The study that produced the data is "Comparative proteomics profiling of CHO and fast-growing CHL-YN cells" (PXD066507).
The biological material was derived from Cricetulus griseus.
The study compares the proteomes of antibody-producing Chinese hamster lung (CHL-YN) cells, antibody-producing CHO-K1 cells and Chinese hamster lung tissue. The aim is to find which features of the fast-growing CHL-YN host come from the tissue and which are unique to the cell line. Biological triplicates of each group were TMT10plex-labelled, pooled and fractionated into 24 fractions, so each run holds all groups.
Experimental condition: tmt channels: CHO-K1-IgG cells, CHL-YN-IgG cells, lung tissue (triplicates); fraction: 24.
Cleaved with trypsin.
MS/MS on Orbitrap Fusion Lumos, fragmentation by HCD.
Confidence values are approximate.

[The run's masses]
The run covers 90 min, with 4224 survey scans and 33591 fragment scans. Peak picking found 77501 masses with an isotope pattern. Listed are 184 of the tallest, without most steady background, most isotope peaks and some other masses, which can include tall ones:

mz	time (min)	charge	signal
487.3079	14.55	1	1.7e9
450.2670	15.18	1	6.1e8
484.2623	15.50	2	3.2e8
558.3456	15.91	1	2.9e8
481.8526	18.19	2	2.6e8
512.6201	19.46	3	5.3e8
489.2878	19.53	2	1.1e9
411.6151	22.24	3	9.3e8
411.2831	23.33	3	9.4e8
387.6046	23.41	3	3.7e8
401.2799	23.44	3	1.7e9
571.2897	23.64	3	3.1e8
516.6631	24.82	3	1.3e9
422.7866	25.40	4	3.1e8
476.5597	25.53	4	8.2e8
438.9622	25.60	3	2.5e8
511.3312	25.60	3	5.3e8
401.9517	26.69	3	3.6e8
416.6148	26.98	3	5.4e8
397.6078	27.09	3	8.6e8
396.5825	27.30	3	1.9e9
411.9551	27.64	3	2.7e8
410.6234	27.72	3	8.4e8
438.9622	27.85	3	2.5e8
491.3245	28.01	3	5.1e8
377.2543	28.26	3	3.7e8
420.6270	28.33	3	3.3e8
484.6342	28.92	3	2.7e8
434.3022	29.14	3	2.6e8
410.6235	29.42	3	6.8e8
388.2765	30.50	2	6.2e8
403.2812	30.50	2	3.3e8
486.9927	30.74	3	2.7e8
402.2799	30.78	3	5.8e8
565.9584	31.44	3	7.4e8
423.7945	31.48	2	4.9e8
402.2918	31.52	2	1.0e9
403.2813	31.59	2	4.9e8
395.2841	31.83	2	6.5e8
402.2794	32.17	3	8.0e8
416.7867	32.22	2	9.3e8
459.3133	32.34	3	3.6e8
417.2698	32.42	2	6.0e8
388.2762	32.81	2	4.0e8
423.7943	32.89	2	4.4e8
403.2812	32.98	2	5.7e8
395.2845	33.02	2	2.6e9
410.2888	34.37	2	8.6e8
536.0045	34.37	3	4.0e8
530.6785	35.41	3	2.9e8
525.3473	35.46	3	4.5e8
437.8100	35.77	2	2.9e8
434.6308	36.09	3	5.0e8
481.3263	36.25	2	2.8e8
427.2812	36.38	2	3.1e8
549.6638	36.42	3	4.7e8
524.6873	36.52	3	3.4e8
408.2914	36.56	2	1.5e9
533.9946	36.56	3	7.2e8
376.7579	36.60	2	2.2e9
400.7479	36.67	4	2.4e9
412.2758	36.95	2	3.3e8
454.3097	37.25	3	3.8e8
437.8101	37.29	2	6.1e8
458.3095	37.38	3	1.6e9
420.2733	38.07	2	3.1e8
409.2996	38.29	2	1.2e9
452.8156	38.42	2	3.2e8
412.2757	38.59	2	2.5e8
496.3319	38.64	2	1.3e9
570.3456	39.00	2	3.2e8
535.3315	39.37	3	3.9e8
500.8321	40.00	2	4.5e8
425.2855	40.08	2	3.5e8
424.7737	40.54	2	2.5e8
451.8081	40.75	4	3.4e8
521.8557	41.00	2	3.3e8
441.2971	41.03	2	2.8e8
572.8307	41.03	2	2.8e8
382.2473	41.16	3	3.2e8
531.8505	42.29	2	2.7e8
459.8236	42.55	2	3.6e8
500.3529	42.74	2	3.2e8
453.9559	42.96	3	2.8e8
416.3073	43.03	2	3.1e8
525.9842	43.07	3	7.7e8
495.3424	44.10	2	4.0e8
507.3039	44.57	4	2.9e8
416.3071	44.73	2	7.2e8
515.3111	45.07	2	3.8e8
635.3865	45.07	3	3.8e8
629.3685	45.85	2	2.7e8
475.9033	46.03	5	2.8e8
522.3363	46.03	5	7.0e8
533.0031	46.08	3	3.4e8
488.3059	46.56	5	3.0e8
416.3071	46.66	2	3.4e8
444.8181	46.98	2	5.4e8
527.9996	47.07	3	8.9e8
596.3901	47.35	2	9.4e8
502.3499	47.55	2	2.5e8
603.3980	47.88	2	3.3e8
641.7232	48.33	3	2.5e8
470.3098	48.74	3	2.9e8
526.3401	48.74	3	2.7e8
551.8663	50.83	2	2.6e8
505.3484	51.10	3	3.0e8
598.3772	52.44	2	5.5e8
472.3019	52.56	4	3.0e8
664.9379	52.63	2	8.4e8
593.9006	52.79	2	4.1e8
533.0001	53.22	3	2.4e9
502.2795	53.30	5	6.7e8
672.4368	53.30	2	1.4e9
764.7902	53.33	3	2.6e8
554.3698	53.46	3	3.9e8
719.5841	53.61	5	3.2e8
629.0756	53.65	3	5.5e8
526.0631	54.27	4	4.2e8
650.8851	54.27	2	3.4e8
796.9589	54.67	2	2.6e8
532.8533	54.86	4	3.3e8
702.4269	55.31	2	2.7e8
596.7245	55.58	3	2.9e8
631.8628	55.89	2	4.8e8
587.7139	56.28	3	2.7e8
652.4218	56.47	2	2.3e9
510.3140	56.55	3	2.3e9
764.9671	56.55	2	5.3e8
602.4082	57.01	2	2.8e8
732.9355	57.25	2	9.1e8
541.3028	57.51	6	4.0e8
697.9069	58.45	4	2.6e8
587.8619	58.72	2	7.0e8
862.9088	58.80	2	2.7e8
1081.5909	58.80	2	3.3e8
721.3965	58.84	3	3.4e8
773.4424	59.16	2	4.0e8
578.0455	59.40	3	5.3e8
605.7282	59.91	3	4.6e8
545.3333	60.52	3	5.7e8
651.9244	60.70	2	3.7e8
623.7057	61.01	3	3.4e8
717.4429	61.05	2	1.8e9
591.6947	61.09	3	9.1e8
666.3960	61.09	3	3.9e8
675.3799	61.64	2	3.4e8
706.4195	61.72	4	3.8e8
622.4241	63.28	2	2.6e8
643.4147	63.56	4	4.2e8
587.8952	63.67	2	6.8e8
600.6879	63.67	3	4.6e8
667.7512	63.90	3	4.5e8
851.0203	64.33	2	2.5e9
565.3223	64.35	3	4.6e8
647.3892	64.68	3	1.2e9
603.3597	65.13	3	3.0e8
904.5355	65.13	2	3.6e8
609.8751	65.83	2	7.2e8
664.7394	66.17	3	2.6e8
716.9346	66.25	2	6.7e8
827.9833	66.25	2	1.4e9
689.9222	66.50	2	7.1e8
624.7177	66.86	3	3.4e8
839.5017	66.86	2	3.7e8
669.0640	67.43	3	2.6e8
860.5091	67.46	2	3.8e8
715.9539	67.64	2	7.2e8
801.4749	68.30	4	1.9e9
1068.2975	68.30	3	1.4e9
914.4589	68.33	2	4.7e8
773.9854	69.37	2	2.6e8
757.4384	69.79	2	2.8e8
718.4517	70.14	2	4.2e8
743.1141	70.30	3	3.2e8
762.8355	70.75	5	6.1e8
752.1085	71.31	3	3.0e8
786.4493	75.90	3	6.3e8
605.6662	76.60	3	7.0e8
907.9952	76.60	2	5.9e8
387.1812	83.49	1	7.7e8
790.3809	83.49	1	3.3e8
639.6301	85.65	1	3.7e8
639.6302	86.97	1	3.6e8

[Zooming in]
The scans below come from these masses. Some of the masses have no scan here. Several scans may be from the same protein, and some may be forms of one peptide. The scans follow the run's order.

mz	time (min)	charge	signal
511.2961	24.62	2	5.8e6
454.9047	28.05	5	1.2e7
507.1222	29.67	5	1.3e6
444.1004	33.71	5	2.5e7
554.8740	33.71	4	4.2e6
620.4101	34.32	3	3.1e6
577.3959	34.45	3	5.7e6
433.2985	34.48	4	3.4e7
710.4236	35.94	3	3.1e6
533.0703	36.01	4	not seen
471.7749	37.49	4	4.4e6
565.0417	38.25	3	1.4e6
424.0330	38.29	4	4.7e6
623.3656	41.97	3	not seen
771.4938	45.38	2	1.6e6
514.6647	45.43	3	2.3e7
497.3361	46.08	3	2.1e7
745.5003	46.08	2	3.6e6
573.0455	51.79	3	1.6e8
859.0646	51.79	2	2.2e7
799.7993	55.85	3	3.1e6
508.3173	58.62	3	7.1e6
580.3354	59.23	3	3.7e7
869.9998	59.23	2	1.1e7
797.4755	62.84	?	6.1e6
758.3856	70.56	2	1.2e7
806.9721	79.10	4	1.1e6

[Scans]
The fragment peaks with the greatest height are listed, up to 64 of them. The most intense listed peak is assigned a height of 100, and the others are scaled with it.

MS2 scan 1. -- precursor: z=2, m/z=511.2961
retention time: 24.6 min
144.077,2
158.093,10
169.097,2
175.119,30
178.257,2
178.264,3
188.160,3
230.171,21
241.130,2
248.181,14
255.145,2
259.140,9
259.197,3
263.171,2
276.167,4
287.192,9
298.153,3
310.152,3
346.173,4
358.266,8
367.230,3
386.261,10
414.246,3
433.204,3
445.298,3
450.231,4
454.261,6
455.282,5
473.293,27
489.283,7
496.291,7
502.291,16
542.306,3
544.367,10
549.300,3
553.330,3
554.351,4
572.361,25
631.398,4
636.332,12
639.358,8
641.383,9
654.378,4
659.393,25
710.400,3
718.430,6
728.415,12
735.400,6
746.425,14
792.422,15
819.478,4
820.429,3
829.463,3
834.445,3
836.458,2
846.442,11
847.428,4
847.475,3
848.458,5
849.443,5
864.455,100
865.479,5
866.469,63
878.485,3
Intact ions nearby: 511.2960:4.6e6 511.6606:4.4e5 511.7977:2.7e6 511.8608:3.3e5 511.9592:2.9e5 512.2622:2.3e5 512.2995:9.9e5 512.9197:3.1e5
ID: [+229.1629]-GVSVSSTR
ID confidence: confident, 99%
From: Keratin, type I cytoskeletal 19 (LOC100759756, G3I8F7) (or a close relative)
Annotation:
158.093,y1-NH3
175.119,y1
230.171,cleaved tag
259.140,y2-NH3
259.197,a1
276.167,y2
287.192,b1
346.173,y3-NH3
358.266,a2
386.261,b2
433.204,y4-NH3
445.298,a3
450.231,y4
455.282,b3-H2O
473.293,b3
502.291,parent-H2O++
544.367,a4
549.300,y5
554.351,b4-H2O
572.361,b4
631.398,a5
636.332,y6
641.383,b5-H2O
659.393,b5
718.430,a6
728.415,b6-H2O
735.400,y7
746.425,b6
819.478,a7
829.463,b7-H2O
847.475,b7

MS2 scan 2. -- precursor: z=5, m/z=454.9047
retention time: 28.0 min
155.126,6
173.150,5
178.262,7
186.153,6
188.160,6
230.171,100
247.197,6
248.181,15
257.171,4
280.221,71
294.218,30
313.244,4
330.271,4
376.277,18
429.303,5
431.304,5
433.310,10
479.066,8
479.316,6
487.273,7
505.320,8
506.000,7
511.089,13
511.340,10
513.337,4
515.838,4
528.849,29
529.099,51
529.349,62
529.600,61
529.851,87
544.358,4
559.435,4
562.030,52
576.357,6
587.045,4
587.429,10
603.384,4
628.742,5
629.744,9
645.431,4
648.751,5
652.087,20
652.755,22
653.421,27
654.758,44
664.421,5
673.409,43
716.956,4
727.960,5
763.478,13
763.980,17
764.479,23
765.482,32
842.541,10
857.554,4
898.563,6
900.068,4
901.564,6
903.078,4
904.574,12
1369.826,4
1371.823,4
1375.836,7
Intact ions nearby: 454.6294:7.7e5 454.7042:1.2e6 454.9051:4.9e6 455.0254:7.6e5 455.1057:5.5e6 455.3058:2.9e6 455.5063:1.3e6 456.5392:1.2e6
ID: [+229.1629]-K[+229.1629]PAAGK[+229.1629]K[+229.1629]PAEK[+229.1629]
ID confidence: confident, 99%
From: Large ribosomal subunit protein uL4 (Rpl4, A0A9J7FZF7)
Annotation:
230.171,cleaved tag
294.218,b1++
376.277,y1
505.320,y2
506.000,y8+++
515.838,y5++
559.435,a1
562.030,y10+++
576.357,y3
587.429,b1
673.409,y4
842.541,y10++

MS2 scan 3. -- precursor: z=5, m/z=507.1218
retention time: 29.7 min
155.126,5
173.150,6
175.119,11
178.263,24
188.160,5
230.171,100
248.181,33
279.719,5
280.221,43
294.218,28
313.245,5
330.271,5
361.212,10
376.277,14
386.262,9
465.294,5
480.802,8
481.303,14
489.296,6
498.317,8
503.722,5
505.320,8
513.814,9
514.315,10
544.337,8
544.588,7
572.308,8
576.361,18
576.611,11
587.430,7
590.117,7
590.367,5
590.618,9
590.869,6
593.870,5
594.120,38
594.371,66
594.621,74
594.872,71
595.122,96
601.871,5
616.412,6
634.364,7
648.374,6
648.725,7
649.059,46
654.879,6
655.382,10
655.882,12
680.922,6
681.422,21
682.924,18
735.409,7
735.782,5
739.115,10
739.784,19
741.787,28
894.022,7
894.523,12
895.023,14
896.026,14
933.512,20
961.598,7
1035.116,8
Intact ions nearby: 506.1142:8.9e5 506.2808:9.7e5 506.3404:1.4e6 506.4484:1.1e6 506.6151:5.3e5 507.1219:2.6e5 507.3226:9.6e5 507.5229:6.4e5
ID: [+229.1629]-K[+229.1629]PAEK[+229.1629]K[+229.1629]PTTEEK[+229.1629]
ID confidence: fairly confident, 90%
From: Large ribosomal subunit protein uL4 (Rpl4, A0A9J7FZF7)
Annotation:
230.171,cleaved tag
294.218,b1++
376.277,y1
503.722,parent-NH3^5
505.320,y2
587.430,b1
634.364,y3
649.059,y11+++
735.409,y4
933.512,y6

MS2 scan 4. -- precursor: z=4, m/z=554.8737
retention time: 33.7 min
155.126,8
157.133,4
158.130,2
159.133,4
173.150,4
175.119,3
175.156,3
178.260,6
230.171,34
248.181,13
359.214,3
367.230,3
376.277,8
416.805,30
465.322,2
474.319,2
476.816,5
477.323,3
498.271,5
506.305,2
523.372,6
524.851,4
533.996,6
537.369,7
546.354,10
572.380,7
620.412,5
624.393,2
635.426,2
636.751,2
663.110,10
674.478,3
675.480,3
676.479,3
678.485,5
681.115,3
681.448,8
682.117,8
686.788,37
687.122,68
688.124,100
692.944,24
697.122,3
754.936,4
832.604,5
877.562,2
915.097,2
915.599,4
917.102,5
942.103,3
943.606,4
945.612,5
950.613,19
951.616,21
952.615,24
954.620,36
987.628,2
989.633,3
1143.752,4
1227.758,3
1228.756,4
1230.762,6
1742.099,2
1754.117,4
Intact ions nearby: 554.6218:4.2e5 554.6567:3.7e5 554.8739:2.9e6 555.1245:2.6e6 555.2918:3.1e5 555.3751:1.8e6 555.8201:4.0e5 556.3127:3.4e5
ID: [+229.1629]-EK[+229.1629]K[+229.1629]PVDVK[+229.1629]K[+229.1629]
ID confidence: fairly confident, 90%
From: Large ribosomal subunit protein uL4 (Rpl4, A0A9J7FZF7)
Annotation:
230.171,cleaved tag
359.214,b1
376.277,y1
416.805,y3++
465.322,y8++++
474.319,y4++
537.369,b3++
572.380,y6++
635.426,b5++
692.944,b6++
832.604,y3
1143.752,y6

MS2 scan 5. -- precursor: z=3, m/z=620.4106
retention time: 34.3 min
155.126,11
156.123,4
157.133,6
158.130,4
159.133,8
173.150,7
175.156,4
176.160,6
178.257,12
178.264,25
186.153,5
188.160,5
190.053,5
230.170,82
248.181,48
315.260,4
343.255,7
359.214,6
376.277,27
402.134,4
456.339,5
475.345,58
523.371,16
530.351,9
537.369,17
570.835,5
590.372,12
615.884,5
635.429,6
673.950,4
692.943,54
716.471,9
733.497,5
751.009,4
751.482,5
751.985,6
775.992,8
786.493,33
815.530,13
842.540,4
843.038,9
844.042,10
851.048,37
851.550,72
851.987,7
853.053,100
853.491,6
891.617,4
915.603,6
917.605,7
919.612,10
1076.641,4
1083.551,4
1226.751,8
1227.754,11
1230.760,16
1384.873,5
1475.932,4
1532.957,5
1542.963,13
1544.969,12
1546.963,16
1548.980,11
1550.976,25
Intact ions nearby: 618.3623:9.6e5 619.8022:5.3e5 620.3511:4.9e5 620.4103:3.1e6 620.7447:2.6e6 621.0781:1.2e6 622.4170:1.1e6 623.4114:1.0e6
Against scan 4, this peptide measures about 357.26 Da lighter. The peaks in common include scan 4's b1, b3++, b5++, b6++ and y1. Shifted by that mass: that scan's y3 to 475.345 (y2 here), y6 to 786.493 (y5 here).
ID: [+229.1629]-EK[+229.1629]K[+229.1629]PVDVK[+229.1629]
ID confidence: confident, 99%
From: Large ribosomal subunit protein uL4 (Rpl4, A0A9J7FZF7)
Annotation:
230.170,cleaved tag
359.214,b1
376.277,y1
475.345,y2
537.369,b3++
590.372,y3
635.429,b5++
692.943,b6++
716.471,b2
751.009,y7++
786.493,y5
1384.873,b6

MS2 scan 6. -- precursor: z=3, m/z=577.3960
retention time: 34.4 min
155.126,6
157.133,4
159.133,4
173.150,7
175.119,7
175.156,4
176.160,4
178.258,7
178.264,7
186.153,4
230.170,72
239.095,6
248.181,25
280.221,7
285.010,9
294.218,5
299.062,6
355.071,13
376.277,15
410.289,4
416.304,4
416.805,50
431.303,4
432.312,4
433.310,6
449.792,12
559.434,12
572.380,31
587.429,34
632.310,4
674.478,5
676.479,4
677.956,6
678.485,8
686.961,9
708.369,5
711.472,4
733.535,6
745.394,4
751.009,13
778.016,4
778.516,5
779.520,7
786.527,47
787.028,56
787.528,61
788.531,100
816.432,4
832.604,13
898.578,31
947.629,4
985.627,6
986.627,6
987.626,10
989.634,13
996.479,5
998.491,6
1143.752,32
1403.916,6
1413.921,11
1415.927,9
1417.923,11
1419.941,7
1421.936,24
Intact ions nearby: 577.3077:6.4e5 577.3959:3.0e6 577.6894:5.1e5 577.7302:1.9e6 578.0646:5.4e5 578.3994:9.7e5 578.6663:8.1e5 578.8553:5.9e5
Compared with scan 4, this peptide measures about 486.30 Da lighter. Shared peaks include scan 4's y1, y3, y3++, y6 and y6++. Moved by the same mass, divided by the ion's charge: scan 4's b3++ to 294.218 (b1++ here), b6++ to 449.792 (b4++ here).
ID: [+229.1629]-K[+229.1629]PVDVK[+229.1629]K[+229.1629]
ID confidence: confident, 99%
From: Large ribosomal subunit protein uL4 (Rpl4, A0A9J7FZF7)
Annotation:
230.170,cleaved tag
294.218,b1++
376.277,y1
416.805,y3++
449.792,b4++
559.434,a1
572.380,y6++
587.429,b1
677.956,b6++
733.535,y2
832.604,y3
898.578,b4
947.629,y4
1143.752,y6

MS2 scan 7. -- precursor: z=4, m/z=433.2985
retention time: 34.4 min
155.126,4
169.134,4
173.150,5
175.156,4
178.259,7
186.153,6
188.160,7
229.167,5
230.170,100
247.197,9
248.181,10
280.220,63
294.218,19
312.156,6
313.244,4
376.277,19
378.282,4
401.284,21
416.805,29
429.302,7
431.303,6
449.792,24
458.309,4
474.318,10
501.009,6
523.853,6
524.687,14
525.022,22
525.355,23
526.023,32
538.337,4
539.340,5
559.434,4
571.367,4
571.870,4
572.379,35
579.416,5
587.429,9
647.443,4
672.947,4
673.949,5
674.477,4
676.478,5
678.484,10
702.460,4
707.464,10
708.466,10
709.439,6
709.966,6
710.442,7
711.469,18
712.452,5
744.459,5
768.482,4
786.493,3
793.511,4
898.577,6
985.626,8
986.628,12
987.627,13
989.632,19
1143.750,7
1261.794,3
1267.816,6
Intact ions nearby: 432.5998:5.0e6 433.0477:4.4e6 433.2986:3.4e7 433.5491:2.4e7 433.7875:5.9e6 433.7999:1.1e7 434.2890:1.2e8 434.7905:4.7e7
The same neutral mass as scan 6, at another charge and at about the same time. Recurring here: scan 6's b1, b1++, b4, b4++, y1, y3++, y6 and y6++.
ID: [+229.1629]-K[+229.1629]PVDVK[+229.1629]K[+229.1629]
ID confidence: confident, 99%
From: Large ribosomal subunit protein uL4 (Rpl4, A0A9J7FZF7)
Annotation:
230.170,cleaved tag
294.218,b1++
312.156,internal PVD
376.277,y1
416.805,y3++
449.792,b4++
474.318,y4++
523.853,y5++
559.434,a1
572.379,y6++
587.429,b1
768.482,internal PVDVK[+229.1629]
898.577,b4
1143.750,y6

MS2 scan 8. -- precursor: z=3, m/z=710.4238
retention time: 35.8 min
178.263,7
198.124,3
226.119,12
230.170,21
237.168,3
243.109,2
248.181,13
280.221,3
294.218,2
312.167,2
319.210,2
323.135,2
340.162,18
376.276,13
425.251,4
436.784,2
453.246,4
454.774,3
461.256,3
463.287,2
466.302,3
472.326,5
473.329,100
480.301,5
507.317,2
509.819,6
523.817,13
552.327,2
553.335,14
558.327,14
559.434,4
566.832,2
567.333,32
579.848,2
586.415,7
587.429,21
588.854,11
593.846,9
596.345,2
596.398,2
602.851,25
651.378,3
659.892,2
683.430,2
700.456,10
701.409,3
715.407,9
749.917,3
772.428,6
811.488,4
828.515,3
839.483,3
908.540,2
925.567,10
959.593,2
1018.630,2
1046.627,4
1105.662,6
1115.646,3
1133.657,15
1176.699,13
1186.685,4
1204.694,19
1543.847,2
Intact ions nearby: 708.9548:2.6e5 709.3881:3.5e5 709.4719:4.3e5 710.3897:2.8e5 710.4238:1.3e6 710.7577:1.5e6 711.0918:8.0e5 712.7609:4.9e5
ID: [+229.1629]-K[+229.1629]PTSSSSAPQNIPK[+229.1629]
ID confidence: confident, 99%
From: Enhancer of mRNA-decapping protein 3 (Edc3, G3HEH3)
Annotation:
198.124,internal PQ-CO
226.119,internal PQ
230.170,cleaved tag
237.168,y2++
243.109,internal QN
294.218,b1++
340.162,internal PQN
376.276,y1
436.784,b4++
453.246,internal PQNI
454.774,y6-NH3++
463.287,y6++
473.329,y2
480.301,b5++
523.817,b6++
558.327,b7-H2O++
559.434,a1
567.333,b7++
586.415,y3
587.429,b1
593.846,b8-H2O++
602.851,b8++
651.378,b9++
683.430,y4-NH3
700.456,y4
715.407,b10++
772.428,b11++
811.488,y5-NH3
828.515,y5
908.540,y6-NH3
925.567,y6
959.593,b5
1018.630,a6
1046.627,b6
1105.662,a7
1115.646,b7-H2O
1133.657,b7
1176.699,a8
1186.685,b8-H2O
1204.694,b8
1543.847,b11

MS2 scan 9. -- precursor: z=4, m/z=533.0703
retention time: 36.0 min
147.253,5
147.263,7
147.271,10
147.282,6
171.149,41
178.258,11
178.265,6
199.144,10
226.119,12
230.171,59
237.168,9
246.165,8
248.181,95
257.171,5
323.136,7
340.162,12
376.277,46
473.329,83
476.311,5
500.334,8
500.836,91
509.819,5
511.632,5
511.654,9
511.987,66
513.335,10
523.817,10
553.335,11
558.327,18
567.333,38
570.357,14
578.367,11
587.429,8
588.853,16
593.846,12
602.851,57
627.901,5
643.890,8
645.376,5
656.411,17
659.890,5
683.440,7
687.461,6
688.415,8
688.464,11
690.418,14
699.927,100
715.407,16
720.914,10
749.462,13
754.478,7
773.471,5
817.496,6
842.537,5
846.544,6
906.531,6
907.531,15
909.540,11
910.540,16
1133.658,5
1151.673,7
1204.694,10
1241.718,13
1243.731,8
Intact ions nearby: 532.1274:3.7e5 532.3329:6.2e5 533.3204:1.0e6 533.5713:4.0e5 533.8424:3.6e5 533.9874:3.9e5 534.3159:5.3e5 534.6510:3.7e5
Same neutral mass as scan 8, at another charge and at about the same time. The peaks in common include that scan's b7, b7++, b8, b8++, b10++, y1, y2 and y2++.
ID: [+229.1629]-K[+229.1629]PTSSSSAPQNIPK[+229.1629]
ID confidence: confident, 99%
From: Enhancer of mRNA-decapping protein 3 (Edc3, G3HEH3)
Annotation:
230.171,cleaved tag
237.168,y2++
340.162,internal PQN
376.277,y1
473.329,y2
523.817,b6++
558.327,b7-H2O++
567.333,b7++
587.429,b1
593.846,b8-H2O++
602.851,b8++
715.407,b10++
1133.658,b7
1204.694,b8

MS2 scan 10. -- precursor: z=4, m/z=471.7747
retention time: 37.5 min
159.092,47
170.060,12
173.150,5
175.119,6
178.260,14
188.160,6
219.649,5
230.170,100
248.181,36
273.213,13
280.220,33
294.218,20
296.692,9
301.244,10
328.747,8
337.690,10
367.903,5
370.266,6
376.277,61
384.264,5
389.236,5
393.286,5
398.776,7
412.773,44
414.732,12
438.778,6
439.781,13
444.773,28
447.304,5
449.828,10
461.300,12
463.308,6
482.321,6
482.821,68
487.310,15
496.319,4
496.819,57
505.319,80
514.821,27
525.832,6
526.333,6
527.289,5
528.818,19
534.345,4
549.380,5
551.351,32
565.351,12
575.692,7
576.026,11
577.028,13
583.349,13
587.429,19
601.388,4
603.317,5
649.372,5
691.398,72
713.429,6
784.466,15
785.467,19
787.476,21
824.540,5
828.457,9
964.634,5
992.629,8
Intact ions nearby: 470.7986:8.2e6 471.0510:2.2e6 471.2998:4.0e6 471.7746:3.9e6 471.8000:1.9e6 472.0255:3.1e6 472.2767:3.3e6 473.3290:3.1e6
ID: [+229.1629]-K[+229.1629]PM[+15.9949]GPAHWEK[+229.1629]
ID confidence: confident, 99%
From: Protein FAM98A isoform X2 (Fam98a, A0A9J7GFW7)
Annotation:
159.092,immonium W
230.170,cleaved tag
294.218,b1++
337.690,y3-NH3++
376.277,y1
414.732,y4++
444.773,b4++
487.310,y2-H2O
505.319,y2
527.289,y7++
528.818,b6++
587.429,b1
691.398,y3
824.540,b4-CH4SO
828.457,y4
992.629,b6-CH4SO

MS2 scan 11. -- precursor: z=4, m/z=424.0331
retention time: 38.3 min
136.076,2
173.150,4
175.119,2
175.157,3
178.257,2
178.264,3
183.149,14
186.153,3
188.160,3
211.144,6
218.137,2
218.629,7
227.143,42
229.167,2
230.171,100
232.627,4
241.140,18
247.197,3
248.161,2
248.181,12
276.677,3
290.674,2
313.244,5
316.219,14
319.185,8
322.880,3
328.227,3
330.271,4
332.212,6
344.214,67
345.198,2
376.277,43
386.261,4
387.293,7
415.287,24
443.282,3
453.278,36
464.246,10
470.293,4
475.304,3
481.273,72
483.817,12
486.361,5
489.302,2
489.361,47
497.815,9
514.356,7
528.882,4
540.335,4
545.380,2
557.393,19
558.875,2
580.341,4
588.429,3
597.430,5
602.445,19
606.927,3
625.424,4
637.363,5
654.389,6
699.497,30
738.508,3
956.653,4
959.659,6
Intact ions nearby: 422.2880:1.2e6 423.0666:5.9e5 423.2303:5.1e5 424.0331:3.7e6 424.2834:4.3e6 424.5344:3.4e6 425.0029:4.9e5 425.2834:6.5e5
ID: [+229.1629]-NHVGK[+229.1629]PLLK[+229.1629]
ID confidence: confident, 99%
From: Protein FAM98A isoform X2 (Fam98a, A0A9J7GFW7)
Annotation:
183.149,internal PL-CO
211.144,internal PL
230.171,cleaved tag
232.627,b2-NH3++
241.140,b2++
290.674,b3++
316.219,a1
319.185,b4++
332.212,b5+++
344.214,b1
376.277,y1
387.293,internal GK[+229.1629]-CO
415.287,internal GK[+229.1629]
453.278,a2
464.246,b2-NH3
481.273,b2
489.302,b5-NH3++
489.361,y2
497.815,b5++
514.356,internal VGK[+229.1629]
528.882,y5++
557.393,y6++
580.341,b3
602.445,y3
606.927,y7++
625.424,internal GK[+229.1629]PL
637.363,b4
699.497,y4

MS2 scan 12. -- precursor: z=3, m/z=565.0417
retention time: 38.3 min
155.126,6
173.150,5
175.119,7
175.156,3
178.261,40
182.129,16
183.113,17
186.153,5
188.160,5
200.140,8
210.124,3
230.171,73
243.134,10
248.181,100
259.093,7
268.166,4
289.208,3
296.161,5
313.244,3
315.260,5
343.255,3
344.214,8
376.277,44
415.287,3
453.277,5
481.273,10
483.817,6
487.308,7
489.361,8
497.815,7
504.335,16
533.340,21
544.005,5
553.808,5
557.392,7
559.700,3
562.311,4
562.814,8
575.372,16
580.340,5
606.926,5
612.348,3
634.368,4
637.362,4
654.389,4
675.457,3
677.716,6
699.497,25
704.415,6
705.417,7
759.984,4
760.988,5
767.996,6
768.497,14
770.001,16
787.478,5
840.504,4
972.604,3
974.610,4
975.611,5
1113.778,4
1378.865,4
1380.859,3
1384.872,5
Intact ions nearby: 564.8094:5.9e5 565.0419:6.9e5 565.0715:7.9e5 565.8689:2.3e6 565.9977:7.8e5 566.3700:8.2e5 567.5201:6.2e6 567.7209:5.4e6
Same neutral mass as scan 11, at another charge and at about the same time. Recurring here: that scan's b3, b4, b5++, y1, y2, y4, y6++ and y7++.
ID: [+229.1629]-NHVGK[+229.1629]PLLK[+229.1629]
ID confidence: confident, 99%
From: Protein FAM98A isoform X2 (Fam98a, A0A9J7GFW7)
Annotation:
230.171,cleaved tag
344.214,b1
376.277,y1
453.277,a2
481.273,b2
489.361,y2
497.815,b5++
557.392,y6++
580.340,b3
606.926,y7++
637.362,b4
675.457,y8++
699.497,y4
1113.778,y6

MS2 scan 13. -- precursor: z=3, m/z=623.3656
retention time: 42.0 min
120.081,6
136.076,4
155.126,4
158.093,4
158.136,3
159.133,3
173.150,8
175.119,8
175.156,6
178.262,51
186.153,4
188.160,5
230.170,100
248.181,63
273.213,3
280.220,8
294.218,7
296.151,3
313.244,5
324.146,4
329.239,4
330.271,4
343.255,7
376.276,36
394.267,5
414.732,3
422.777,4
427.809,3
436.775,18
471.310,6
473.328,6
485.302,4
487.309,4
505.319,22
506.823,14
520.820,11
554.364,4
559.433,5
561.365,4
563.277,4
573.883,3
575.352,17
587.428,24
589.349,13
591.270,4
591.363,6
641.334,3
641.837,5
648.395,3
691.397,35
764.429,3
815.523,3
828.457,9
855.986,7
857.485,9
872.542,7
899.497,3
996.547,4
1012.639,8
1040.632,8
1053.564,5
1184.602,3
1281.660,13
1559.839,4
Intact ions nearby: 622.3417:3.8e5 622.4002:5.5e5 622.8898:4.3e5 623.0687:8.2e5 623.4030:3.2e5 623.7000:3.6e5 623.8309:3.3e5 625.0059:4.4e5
Against scan 10, this peptide measures about 15.99 Da lighter. Recurring here: that scan's b1, b1++, y1, y2, y3, y4 and y4++. Moved by the same mass, divided by the ion's charge: scan 10's b4++ to 436.775, b6++ to 520.820.
ID: [+229.1629]-K[+229.1629]PMGPAHWEK[+229.1629]
ID confidence: confident, 99%
From: Protein FAM98A isoform X2 (Fam98a, A0A9J7GFW7)
Annotation:
230.170,cleaved tag
294.218,b1++
376.276,y1
414.732,y4++
436.775,b4++
485.302,b5++
487.309,y2-H2O
505.319,y2
520.820,b6++
559.433,a1
587.428,b1
589.349,b7++
591.270,internal PMGPAH
641.334,y9++
641.837,y9++ isotope
691.397,y3
815.523,b3
828.457,y4
872.542,b4
899.497,y5
996.547,y6
1012.639,a6
1040.632,b6
1053.564,y7
1184.602,y8
1281.660,y9

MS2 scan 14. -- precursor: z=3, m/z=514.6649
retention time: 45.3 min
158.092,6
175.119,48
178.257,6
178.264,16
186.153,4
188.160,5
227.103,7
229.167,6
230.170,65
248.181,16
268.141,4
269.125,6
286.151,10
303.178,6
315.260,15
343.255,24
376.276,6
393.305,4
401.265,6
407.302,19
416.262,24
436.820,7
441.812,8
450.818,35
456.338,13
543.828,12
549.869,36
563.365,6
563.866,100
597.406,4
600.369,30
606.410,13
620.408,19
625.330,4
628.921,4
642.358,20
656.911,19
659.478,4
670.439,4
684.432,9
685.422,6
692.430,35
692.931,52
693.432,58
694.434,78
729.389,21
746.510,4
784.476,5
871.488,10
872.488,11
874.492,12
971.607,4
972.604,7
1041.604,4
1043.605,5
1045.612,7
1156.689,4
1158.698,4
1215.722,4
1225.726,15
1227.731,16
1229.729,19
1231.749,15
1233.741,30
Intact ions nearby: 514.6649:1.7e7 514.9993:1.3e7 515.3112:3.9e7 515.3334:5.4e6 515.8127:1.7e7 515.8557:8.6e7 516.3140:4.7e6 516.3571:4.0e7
ID: [+229.1629]-ILK[+229.1629]SPEIQR
ID confidence: confident, 99%
From: Large ribosomal subunit protein uL4 (Rpl4, A0A9J7FZF7)
Annotation:
158.092,y1-NH3
175.119,y1
230.170,cleaved tag
286.151,y2-NH3
303.178,y2
315.260,a1
343.255,b1
407.302,b3++
416.262,y3
441.812,b4-H2O++
450.818,b4++
456.338,b2
543.828,y7++
563.866,b6++
600.369,y8++
620.408,b7++
625.330,y5-NH3
642.358,y5
684.432,b8++
729.389,y6

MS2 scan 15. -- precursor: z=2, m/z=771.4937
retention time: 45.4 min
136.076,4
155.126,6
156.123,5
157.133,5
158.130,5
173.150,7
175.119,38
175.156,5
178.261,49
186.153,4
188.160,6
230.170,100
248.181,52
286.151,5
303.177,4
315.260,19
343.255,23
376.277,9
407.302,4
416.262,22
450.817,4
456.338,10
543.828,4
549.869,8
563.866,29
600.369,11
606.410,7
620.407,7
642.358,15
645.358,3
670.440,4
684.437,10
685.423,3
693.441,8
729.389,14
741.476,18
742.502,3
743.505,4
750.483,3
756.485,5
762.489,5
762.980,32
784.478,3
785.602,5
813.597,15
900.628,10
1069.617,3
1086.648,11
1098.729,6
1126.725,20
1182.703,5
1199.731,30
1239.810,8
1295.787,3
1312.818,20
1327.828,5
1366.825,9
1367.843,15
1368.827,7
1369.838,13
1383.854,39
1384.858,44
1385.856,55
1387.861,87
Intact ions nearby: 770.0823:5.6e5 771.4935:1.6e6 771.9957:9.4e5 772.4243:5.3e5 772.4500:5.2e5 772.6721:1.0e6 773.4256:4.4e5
The same neutral mass as scan 14, in a different charge state and at about the same time. Shared peaks include scan 14's b8++, y1, y2, y3, y5, y6, y7++ and y8++.
ID: [+229.1629]-ILK[+229.1629]SPEIQR
ID confidence: confident, 99%
From: Large ribosomal subunit protein uL4 (Rpl4, A0A9J7FZF7)
Annotation:
175.119,y1
230.170,cleaved tag
286.151,y2-NH3
303.177,y2
315.260,a1
343.255,b1
416.262,y3
450.817,b4++
456.338,b2
543.828,y7++
563.866,b6++
600.369,y8++
620.407,b7++
642.358,y5
684.437,b8++
729.389,y6
762.489,parent-H2O++
762.980,parent-NH3++
785.602,a3
813.597,b3
900.628,b4
1069.617,y7-NH3
1086.648,y7
1098.729,a6
1126.725,b6
1182.703,y8-NH3
1199.731,y8
1239.810,b7

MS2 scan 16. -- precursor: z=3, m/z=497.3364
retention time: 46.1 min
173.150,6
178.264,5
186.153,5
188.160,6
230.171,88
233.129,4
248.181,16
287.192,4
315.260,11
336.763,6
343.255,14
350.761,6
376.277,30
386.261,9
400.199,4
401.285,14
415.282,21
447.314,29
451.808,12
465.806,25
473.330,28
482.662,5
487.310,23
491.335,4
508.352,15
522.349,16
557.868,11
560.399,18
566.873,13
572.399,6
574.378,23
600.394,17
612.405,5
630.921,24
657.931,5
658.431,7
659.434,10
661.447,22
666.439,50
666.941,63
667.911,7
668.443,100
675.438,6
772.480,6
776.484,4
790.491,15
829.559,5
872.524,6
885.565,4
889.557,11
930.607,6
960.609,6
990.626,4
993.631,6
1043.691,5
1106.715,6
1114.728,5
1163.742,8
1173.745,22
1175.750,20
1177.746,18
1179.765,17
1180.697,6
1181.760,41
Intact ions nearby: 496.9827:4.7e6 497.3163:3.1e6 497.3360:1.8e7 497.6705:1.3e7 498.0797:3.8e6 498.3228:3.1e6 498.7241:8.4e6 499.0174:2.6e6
ID: [+229.1629]-LK[+229.1629]ETLAK[+229.1629]
ID confidence: confident, 99%
From: Protein FAM98A isoform X2 (Fam98a, A0A9J7GFW7)
Annotation:
230.171,cleaved tag
315.260,a1
343.255,b1
350.761,b2++
376.277,y1
415.282,b3++
447.314,y2
465.806,b4++
491.335,parent-H2O+++
522.349,b5++
557.868,b6++
560.399,y3
574.378,y6++
661.447,y4
772.480,y5-H2O
790.491,y5
829.559,b3
930.607,b4
1043.691,b5
1114.728,b6

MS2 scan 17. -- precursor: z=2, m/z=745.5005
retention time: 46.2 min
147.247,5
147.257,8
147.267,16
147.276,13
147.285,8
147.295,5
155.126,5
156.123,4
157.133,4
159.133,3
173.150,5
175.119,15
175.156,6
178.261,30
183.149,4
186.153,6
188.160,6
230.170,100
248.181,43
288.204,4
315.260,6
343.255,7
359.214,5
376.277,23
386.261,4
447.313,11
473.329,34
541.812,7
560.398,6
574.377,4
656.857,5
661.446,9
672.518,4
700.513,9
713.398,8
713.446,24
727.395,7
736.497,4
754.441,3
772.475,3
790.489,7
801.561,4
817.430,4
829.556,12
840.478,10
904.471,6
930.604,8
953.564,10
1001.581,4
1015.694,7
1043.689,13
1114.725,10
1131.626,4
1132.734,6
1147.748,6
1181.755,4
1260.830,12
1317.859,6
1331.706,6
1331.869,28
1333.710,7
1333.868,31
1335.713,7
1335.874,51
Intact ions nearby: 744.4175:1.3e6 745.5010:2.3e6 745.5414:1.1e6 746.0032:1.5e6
Same neutral mass as scan 16, at another charge and at about the same time. Recurring here: that scan's b5, b6, y1, y2, y3, y4, y5 and y6++.
ID: [+229.1629]-LK[+229.1629]ETLAK[+229.1629]
ID confidence: confident, 99%
From: Protein FAM98A isoform X2 (Fam98a, A0A9J7GFW7)
Annotation:
230.170,cleaved tag
315.260,a1
343.255,b1
376.277,y1
447.313,y2
560.398,y3
574.377,y6++
661.446,y4
672.518,a2
700.513,b2
736.497,parent-H2O++
772.475,y5-H2O
790.489,y5
801.561,a3
829.556,b3
930.604,b4
1015.694,a5
1043.689,b5
1114.725,b6
1147.748,y6

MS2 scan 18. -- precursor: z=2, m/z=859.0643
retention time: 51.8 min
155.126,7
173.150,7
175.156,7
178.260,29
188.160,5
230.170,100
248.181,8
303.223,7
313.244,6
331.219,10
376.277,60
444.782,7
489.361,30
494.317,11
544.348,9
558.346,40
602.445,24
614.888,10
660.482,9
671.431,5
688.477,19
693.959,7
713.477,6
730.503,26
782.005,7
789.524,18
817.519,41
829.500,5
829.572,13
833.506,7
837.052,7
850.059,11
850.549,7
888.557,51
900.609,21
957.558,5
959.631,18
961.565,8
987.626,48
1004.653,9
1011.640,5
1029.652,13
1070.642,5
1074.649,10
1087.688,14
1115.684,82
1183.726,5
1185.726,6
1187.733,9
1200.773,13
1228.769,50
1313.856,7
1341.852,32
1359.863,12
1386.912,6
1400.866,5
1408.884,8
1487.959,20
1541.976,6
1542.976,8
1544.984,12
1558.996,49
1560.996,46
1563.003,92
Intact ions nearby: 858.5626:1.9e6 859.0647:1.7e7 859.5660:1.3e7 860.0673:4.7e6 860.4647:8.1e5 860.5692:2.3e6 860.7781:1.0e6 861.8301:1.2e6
ID: [+229.1629]-TK[+229.1629]EAVQLLK[+229.1629]
ID confidence: confident, 99%
From: Large ribosomal subunit protein uL4 (Rpl4, A0A9J7FZF7)
Annotation:
230.170,cleaved tag
303.223,a1
331.219,b1
376.277,y1
444.782,b4++
489.361,y2
494.317,b5++
558.346,b6++
602.445,y3
614.888,b7++
660.482,a2
671.431,b8++
688.477,b2
693.959,y8++
713.477,y4-NH3
730.503,y4
789.524,a3
817.519,b3
829.572,y5
850.059,parent-H2O++
850.549,parent-NH3++
888.557,b4
900.609,y6
959.631,a5
987.626,b5
1011.640,y7-H2O
1029.652,y7
1087.688,a6
1115.684,b6
1200.773,a7
1228.769,b7
1313.856,a8
1341.852,b8
1386.912,y8

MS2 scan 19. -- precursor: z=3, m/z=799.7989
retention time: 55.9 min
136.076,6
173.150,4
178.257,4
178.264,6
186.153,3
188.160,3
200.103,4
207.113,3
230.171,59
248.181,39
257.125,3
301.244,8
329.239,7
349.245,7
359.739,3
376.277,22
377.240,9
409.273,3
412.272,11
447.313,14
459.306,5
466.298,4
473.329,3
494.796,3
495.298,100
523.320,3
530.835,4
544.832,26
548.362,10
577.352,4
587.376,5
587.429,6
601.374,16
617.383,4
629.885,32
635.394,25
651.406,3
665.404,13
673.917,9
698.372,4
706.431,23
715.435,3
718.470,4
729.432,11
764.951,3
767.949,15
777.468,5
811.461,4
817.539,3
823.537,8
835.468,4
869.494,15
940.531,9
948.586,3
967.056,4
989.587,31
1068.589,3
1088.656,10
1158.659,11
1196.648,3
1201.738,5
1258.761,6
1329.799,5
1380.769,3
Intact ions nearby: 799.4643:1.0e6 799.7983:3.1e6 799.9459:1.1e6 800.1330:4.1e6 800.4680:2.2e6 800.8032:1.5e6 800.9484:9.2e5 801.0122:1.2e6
ID: [+229.1629]-K[+229.1629]MVGDVIGAQAYASTAK[+229.1629]
ID confidence: confident, 99%
From: Interferon-induced transmembrane protein 2 (H671_3g10396, A0A061IAK0)
Annotation:
136.076,immonium Y
200.103,internal AQ
230.171,cleaved tag
257.125,internal GAQ
359.739,b2++
376.277,y1
409.273,b3++
447.313,y2
495.298,b5++
544.832,b6++
548.362,y3
587.429,b1
601.374,b7++
617.383,y4-H2O
629.885,b8++
635.394,y4
665.404,b9++
706.431,y5
718.470,b2
729.432,b10++
764.951,b11++
817.539,b3
869.494,y6
940.531,y7
989.587,b5
1068.589,y8
1088.656,b6
1196.648,y10
1201.738,b7
1258.761,b8
1329.799,b9

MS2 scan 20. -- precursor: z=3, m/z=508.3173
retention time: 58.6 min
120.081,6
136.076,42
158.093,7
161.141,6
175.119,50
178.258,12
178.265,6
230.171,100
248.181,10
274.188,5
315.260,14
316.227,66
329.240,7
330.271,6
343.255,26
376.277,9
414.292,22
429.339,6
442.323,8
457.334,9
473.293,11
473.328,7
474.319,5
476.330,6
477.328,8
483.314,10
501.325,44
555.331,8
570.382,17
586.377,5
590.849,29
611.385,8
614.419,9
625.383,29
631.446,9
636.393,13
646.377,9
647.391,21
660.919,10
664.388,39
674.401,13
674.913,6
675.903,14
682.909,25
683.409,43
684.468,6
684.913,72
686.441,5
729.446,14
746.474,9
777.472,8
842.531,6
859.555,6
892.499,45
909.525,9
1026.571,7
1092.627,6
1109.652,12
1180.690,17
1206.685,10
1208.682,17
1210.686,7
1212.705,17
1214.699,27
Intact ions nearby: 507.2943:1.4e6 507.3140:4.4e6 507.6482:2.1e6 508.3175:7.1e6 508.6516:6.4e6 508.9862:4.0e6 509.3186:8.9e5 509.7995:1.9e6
ID: [+229.1629]-LASYLDK[+229.1629]VR
ID confidence: confident, 99%
From: Keratin, type I cytoskeletal 19 (LOC100759756, G3I8F7) (or a close relative)
Annotation:
136.076,immonium Y
158.093,y1-NH3
175.119,y1
230.171,cleaved tag
274.188,y2
315.260,a1
316.227,y3++
343.255,b1
414.292,b2
429.339,internal K[+229.1629]V-CO
457.334,internal K[+229.1629]V
473.293,internal DK[+229.1629]
473.328,a3
483.314,b3-H2O
501.325,b3
555.331,y7++
586.377,internal LDK[+229.1629]
590.849,y8++
614.419,y3-NH3
625.383,b7++
631.446,y3
636.393,a4
646.377,b4-H2O
664.388,b4
674.913,b8++
729.446,y4-NH3
746.474,y4
777.472,b5
842.531,y5-NH3
859.555,y5
892.499,b6
1092.627,y7-NH3
1109.652,y7
1180.690,y8

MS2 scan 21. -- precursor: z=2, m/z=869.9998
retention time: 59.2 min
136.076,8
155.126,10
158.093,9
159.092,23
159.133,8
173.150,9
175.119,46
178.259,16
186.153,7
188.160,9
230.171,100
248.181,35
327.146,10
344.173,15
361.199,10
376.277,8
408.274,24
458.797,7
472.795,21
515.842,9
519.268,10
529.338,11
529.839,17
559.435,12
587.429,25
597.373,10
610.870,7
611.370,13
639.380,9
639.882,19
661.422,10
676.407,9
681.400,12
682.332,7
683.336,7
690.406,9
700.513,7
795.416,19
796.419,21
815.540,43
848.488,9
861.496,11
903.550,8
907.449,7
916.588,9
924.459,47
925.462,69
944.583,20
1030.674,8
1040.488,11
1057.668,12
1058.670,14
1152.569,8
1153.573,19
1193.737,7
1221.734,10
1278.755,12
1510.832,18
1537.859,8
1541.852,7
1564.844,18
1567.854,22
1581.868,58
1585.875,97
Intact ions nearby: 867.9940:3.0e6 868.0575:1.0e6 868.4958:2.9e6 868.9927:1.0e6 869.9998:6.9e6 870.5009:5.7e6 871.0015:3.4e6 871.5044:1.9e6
ID: [+229.1629]-K[+229.1629]LDELYGTWR
ID confidence: confident, 99%
From: Large ribosomal subunit protein uL4 (Rpl4, A0A9J7FZF7)
Annotation:
136.076,immonium Y
158.093,y1-NH3
159.092,immonium W
175.119,y1
230.171,cleaved tag
344.173,y2-NH3
361.199,y2
519.268,y4
529.338,b5++
559.435,a1
587.429,b1
610.870,b6++
639.380,b7++
682.332,y5
700.513,b2
795.416,y6
815.540,b3
916.588,a4
924.459,y7
944.583,b4
1057.668,b5
1058.670,b5 isotope
1152.569,y9

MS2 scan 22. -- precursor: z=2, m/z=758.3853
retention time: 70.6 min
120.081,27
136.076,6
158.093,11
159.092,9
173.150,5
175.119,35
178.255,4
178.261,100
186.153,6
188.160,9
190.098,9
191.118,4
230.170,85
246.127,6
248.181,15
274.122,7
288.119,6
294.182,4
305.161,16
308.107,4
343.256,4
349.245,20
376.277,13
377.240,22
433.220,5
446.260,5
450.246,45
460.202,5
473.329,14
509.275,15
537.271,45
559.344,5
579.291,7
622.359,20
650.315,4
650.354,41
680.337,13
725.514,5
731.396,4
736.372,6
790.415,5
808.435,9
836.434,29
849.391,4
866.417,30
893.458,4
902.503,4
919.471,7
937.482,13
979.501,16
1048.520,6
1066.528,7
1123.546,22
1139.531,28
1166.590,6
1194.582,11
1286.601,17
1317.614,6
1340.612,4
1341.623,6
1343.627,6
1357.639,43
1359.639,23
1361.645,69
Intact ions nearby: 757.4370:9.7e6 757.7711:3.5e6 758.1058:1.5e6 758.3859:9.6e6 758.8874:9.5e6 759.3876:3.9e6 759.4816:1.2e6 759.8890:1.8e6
ID: [+229.1629]-FC[+57.0215]IWTEGAFR
ID confidence: confident, 99%
From: Large ribosomal subunit protein uL4 (Rpl4, A0A9J7FZF7)
Annotation:
120.081,immonium F
158.093,y1-NH3
159.092,immonium W
175.119,y1
230.170,cleaved tag
246.127,internal C[+57.0215]I-CO
274.122,internal C[+57.0215]I
288.119,internal TEG
305.161,y2-NH3
349.245,a1
377.240,b1
433.220,y4-NH3
450.246,y4
460.202,internal C[+57.0215]IW
509.275,a2
537.271,b2
579.291,y5
622.359,a3
650.354,b3
680.337,y6
808.435,a4
836.434,b4
849.391,y7-NH3
866.417,y7
919.471,b5-H2O
937.482,b5
979.501,y8
1048.520,b6-H2O
1066.528,b6
1123.546,b7
1139.531,y9
1166.590,a8
1194.582,b8

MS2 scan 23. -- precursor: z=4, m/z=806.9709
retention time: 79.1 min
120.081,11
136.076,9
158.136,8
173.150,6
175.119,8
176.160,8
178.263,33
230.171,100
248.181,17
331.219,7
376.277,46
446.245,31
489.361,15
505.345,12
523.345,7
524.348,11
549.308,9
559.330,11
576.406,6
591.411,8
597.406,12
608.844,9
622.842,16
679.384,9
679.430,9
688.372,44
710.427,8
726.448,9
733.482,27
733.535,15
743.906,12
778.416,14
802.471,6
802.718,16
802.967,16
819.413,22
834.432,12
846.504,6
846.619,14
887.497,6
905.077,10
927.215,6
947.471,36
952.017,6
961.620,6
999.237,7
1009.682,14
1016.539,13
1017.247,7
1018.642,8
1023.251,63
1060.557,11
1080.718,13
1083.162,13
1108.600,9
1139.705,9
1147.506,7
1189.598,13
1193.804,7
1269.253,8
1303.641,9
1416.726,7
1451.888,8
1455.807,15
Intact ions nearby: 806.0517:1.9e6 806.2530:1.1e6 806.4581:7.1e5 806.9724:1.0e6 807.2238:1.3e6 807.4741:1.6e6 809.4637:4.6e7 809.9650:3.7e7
ID: [+229.1629]-TDLEMQIENLK[+229.1629]EELAYLK[+229.1629]K[+229.1629]
ID confidence: confident, 99%
From: Keratin, type I cytoskeletal 19 (LOC100759756, G3I8F7) (or a close relative)
Annotation:
136.076,immonium Y
230.171,cleaved tag
331.219,b1
376.277,y1
446.245,b2
505.345,y4++
559.330,b3
597.406,y6++
679.430,y11+++
688.372,b4
726.448,y8++
733.535,y2
802.471,parent-H2O++++
802.718,parent-NH3++++
802.967,parent-NH3++++ isotope
819.413,b5
846.504,y15+++
846.619,y3
887.497,b11++
905.077,y9++
927.215,y17+++
947.471,b6
952.017,b12++
961.620,y10++
1009.682,y4
1016.539,b13++
1018.642,y11++
1060.557,b7
1080.718,y5
1083.162,y12++
1108.600,b15++
1139.705,y13++
1189.598,b8
1193.804,y6
1269.253,y15++
1303.641,b9
1416.726,b10
1451.888,y8

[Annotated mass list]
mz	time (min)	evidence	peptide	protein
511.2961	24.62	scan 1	[+229.1629]-GVSVSSTR	Keratin, type I cytoskeletal 19 (G3I8F7) (or a close relative)
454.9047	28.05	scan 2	[+229.1629]-K[+229.1629]PAAGK[+229.1629]K[+229.1629]PAEK[+229.1629]	Rpl4
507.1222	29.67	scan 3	[+229.1629]-K[+229.1629]PAEK[+229.1629]K[+229.1629]PTTEEK[+229.1629]	Rpl4
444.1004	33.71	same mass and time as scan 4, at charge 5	[+229.1629]-EK[+229.1629]K[+229.1629]PVDVK[+229.1629]K[+229.1629]	Rpl4
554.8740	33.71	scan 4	[+229.1629]-EK[+229.1629]K[+229.1629]PVDVK[+229.1629]K[+229.1629]	Rpl4
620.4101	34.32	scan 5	[+229.1629]-EK[+229.1629]K[+229.1629]PVDVK[+229.1629]	Rpl4
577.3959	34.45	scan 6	[+229.1629]-K[+229.1629]PVDVK[+229.1629]K[+229.1629]	Rpl4
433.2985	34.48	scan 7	[+229.1629]-K[+229.1629]PVDVK[+229.1629]K[+229.1629]	Rpl4
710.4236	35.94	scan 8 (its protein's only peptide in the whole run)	[+229.1629]-K[+229.1629]PTSSSSAPQNIPK[+229.1629]	Edc3 (rests on one peptide)
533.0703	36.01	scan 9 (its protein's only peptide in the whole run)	[+229.1629]-K[+229.1629]PTSSSSAPQNIPK[+229.1629]	Edc3 (rests on one peptide)
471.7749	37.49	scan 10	[+229.1629]-K[+229.1629]PM[+15.9949]GPAHWEK[+229.1629]	Fam98a
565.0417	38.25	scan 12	[+229.1629]-NHVGK[+229.1629]PLLK[+229.1629]	Fam98a
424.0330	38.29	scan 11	[+229.1629]-NHVGK[+229.1629]PLLK[+229.1629]	Fam98a
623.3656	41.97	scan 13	[+229.1629]-K[+229.1629]PMGPAHWEK[+229.1629]	Fam98a
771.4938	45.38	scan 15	[+229.1629]-ILK[+229.1629]SPEIQR	Rpl4
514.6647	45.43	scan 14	[+229.1629]-ILK[+229.1629]SPEIQR	Rpl4
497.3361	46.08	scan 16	[+229.1629]-LK[+229.1629]ETLAK[+229.1629]	Fam98a
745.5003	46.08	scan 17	[+229.1629]-LK[+229.1629]ETLAK[+229.1629]	Fam98a
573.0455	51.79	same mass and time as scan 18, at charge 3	[+229.1629]-TK[+229.1629]EAVQLLK[+229.1629]	Rpl4
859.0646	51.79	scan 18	[+229.1629]-TK[+229.1629]EAVQLLK[+229.1629]	Rpl4
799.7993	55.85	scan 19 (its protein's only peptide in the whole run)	[+229.1629]-K[+229.1629]MVGDVIGAQAYASTAK[+229.1629]	Interferon-induced transmembrane protein 2 (A0A061IAK0) (rests on one peptide)
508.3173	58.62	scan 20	[+229.1629]-LASYLDK[+229.1629]VR	Keratin, type I cytoskeletal 19 (G3I8F7) (or a close relative)
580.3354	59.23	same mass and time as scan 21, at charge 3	[+229.1629]-K[+229.1629]LDELYGTWR	Rpl4
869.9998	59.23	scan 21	[+229.1629]-K[+229.1629]LDELYGTWR	Rpl4
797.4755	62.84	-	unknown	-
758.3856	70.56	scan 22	[+229.1629]-FC[+57.0215]IWTEGAFR	Rpl4
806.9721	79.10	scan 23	[+229.1629]-TDLEMQIENLK[+229.1629]EELAYLK[+229.1629]K[+229.1629]	Keratin, type I cytoskeletal 19 (G3I8F7) (or a close relative)

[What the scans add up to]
- Scans 1, 20 and 23: 3 peptides of Keratin, type I cytoskeletal 19 (LOC100759756, G3I8F7). These scans cover residues 44-51, 94-102 and 201-219 of its 403 residues.
- Scans 2, 3, 4, 5, 6, 7, 14, 15, 18, 21 and 22: 9 peptides of Large ribosomal subunit protein uL4 (Rpl4, A0A9J7FZF7). These scans cover residues 164-172, 249-268, 292-300, 380-388 and 402-419 of its 423 residues.
- Scans 10, 11, 12, 13, 16 and 17: 3 peptides of Protein FAM98A isoform X2 (Fam98a, A0A9J7GFW7). These scans cover residues 198-204 and 208-226 of its 545 residues.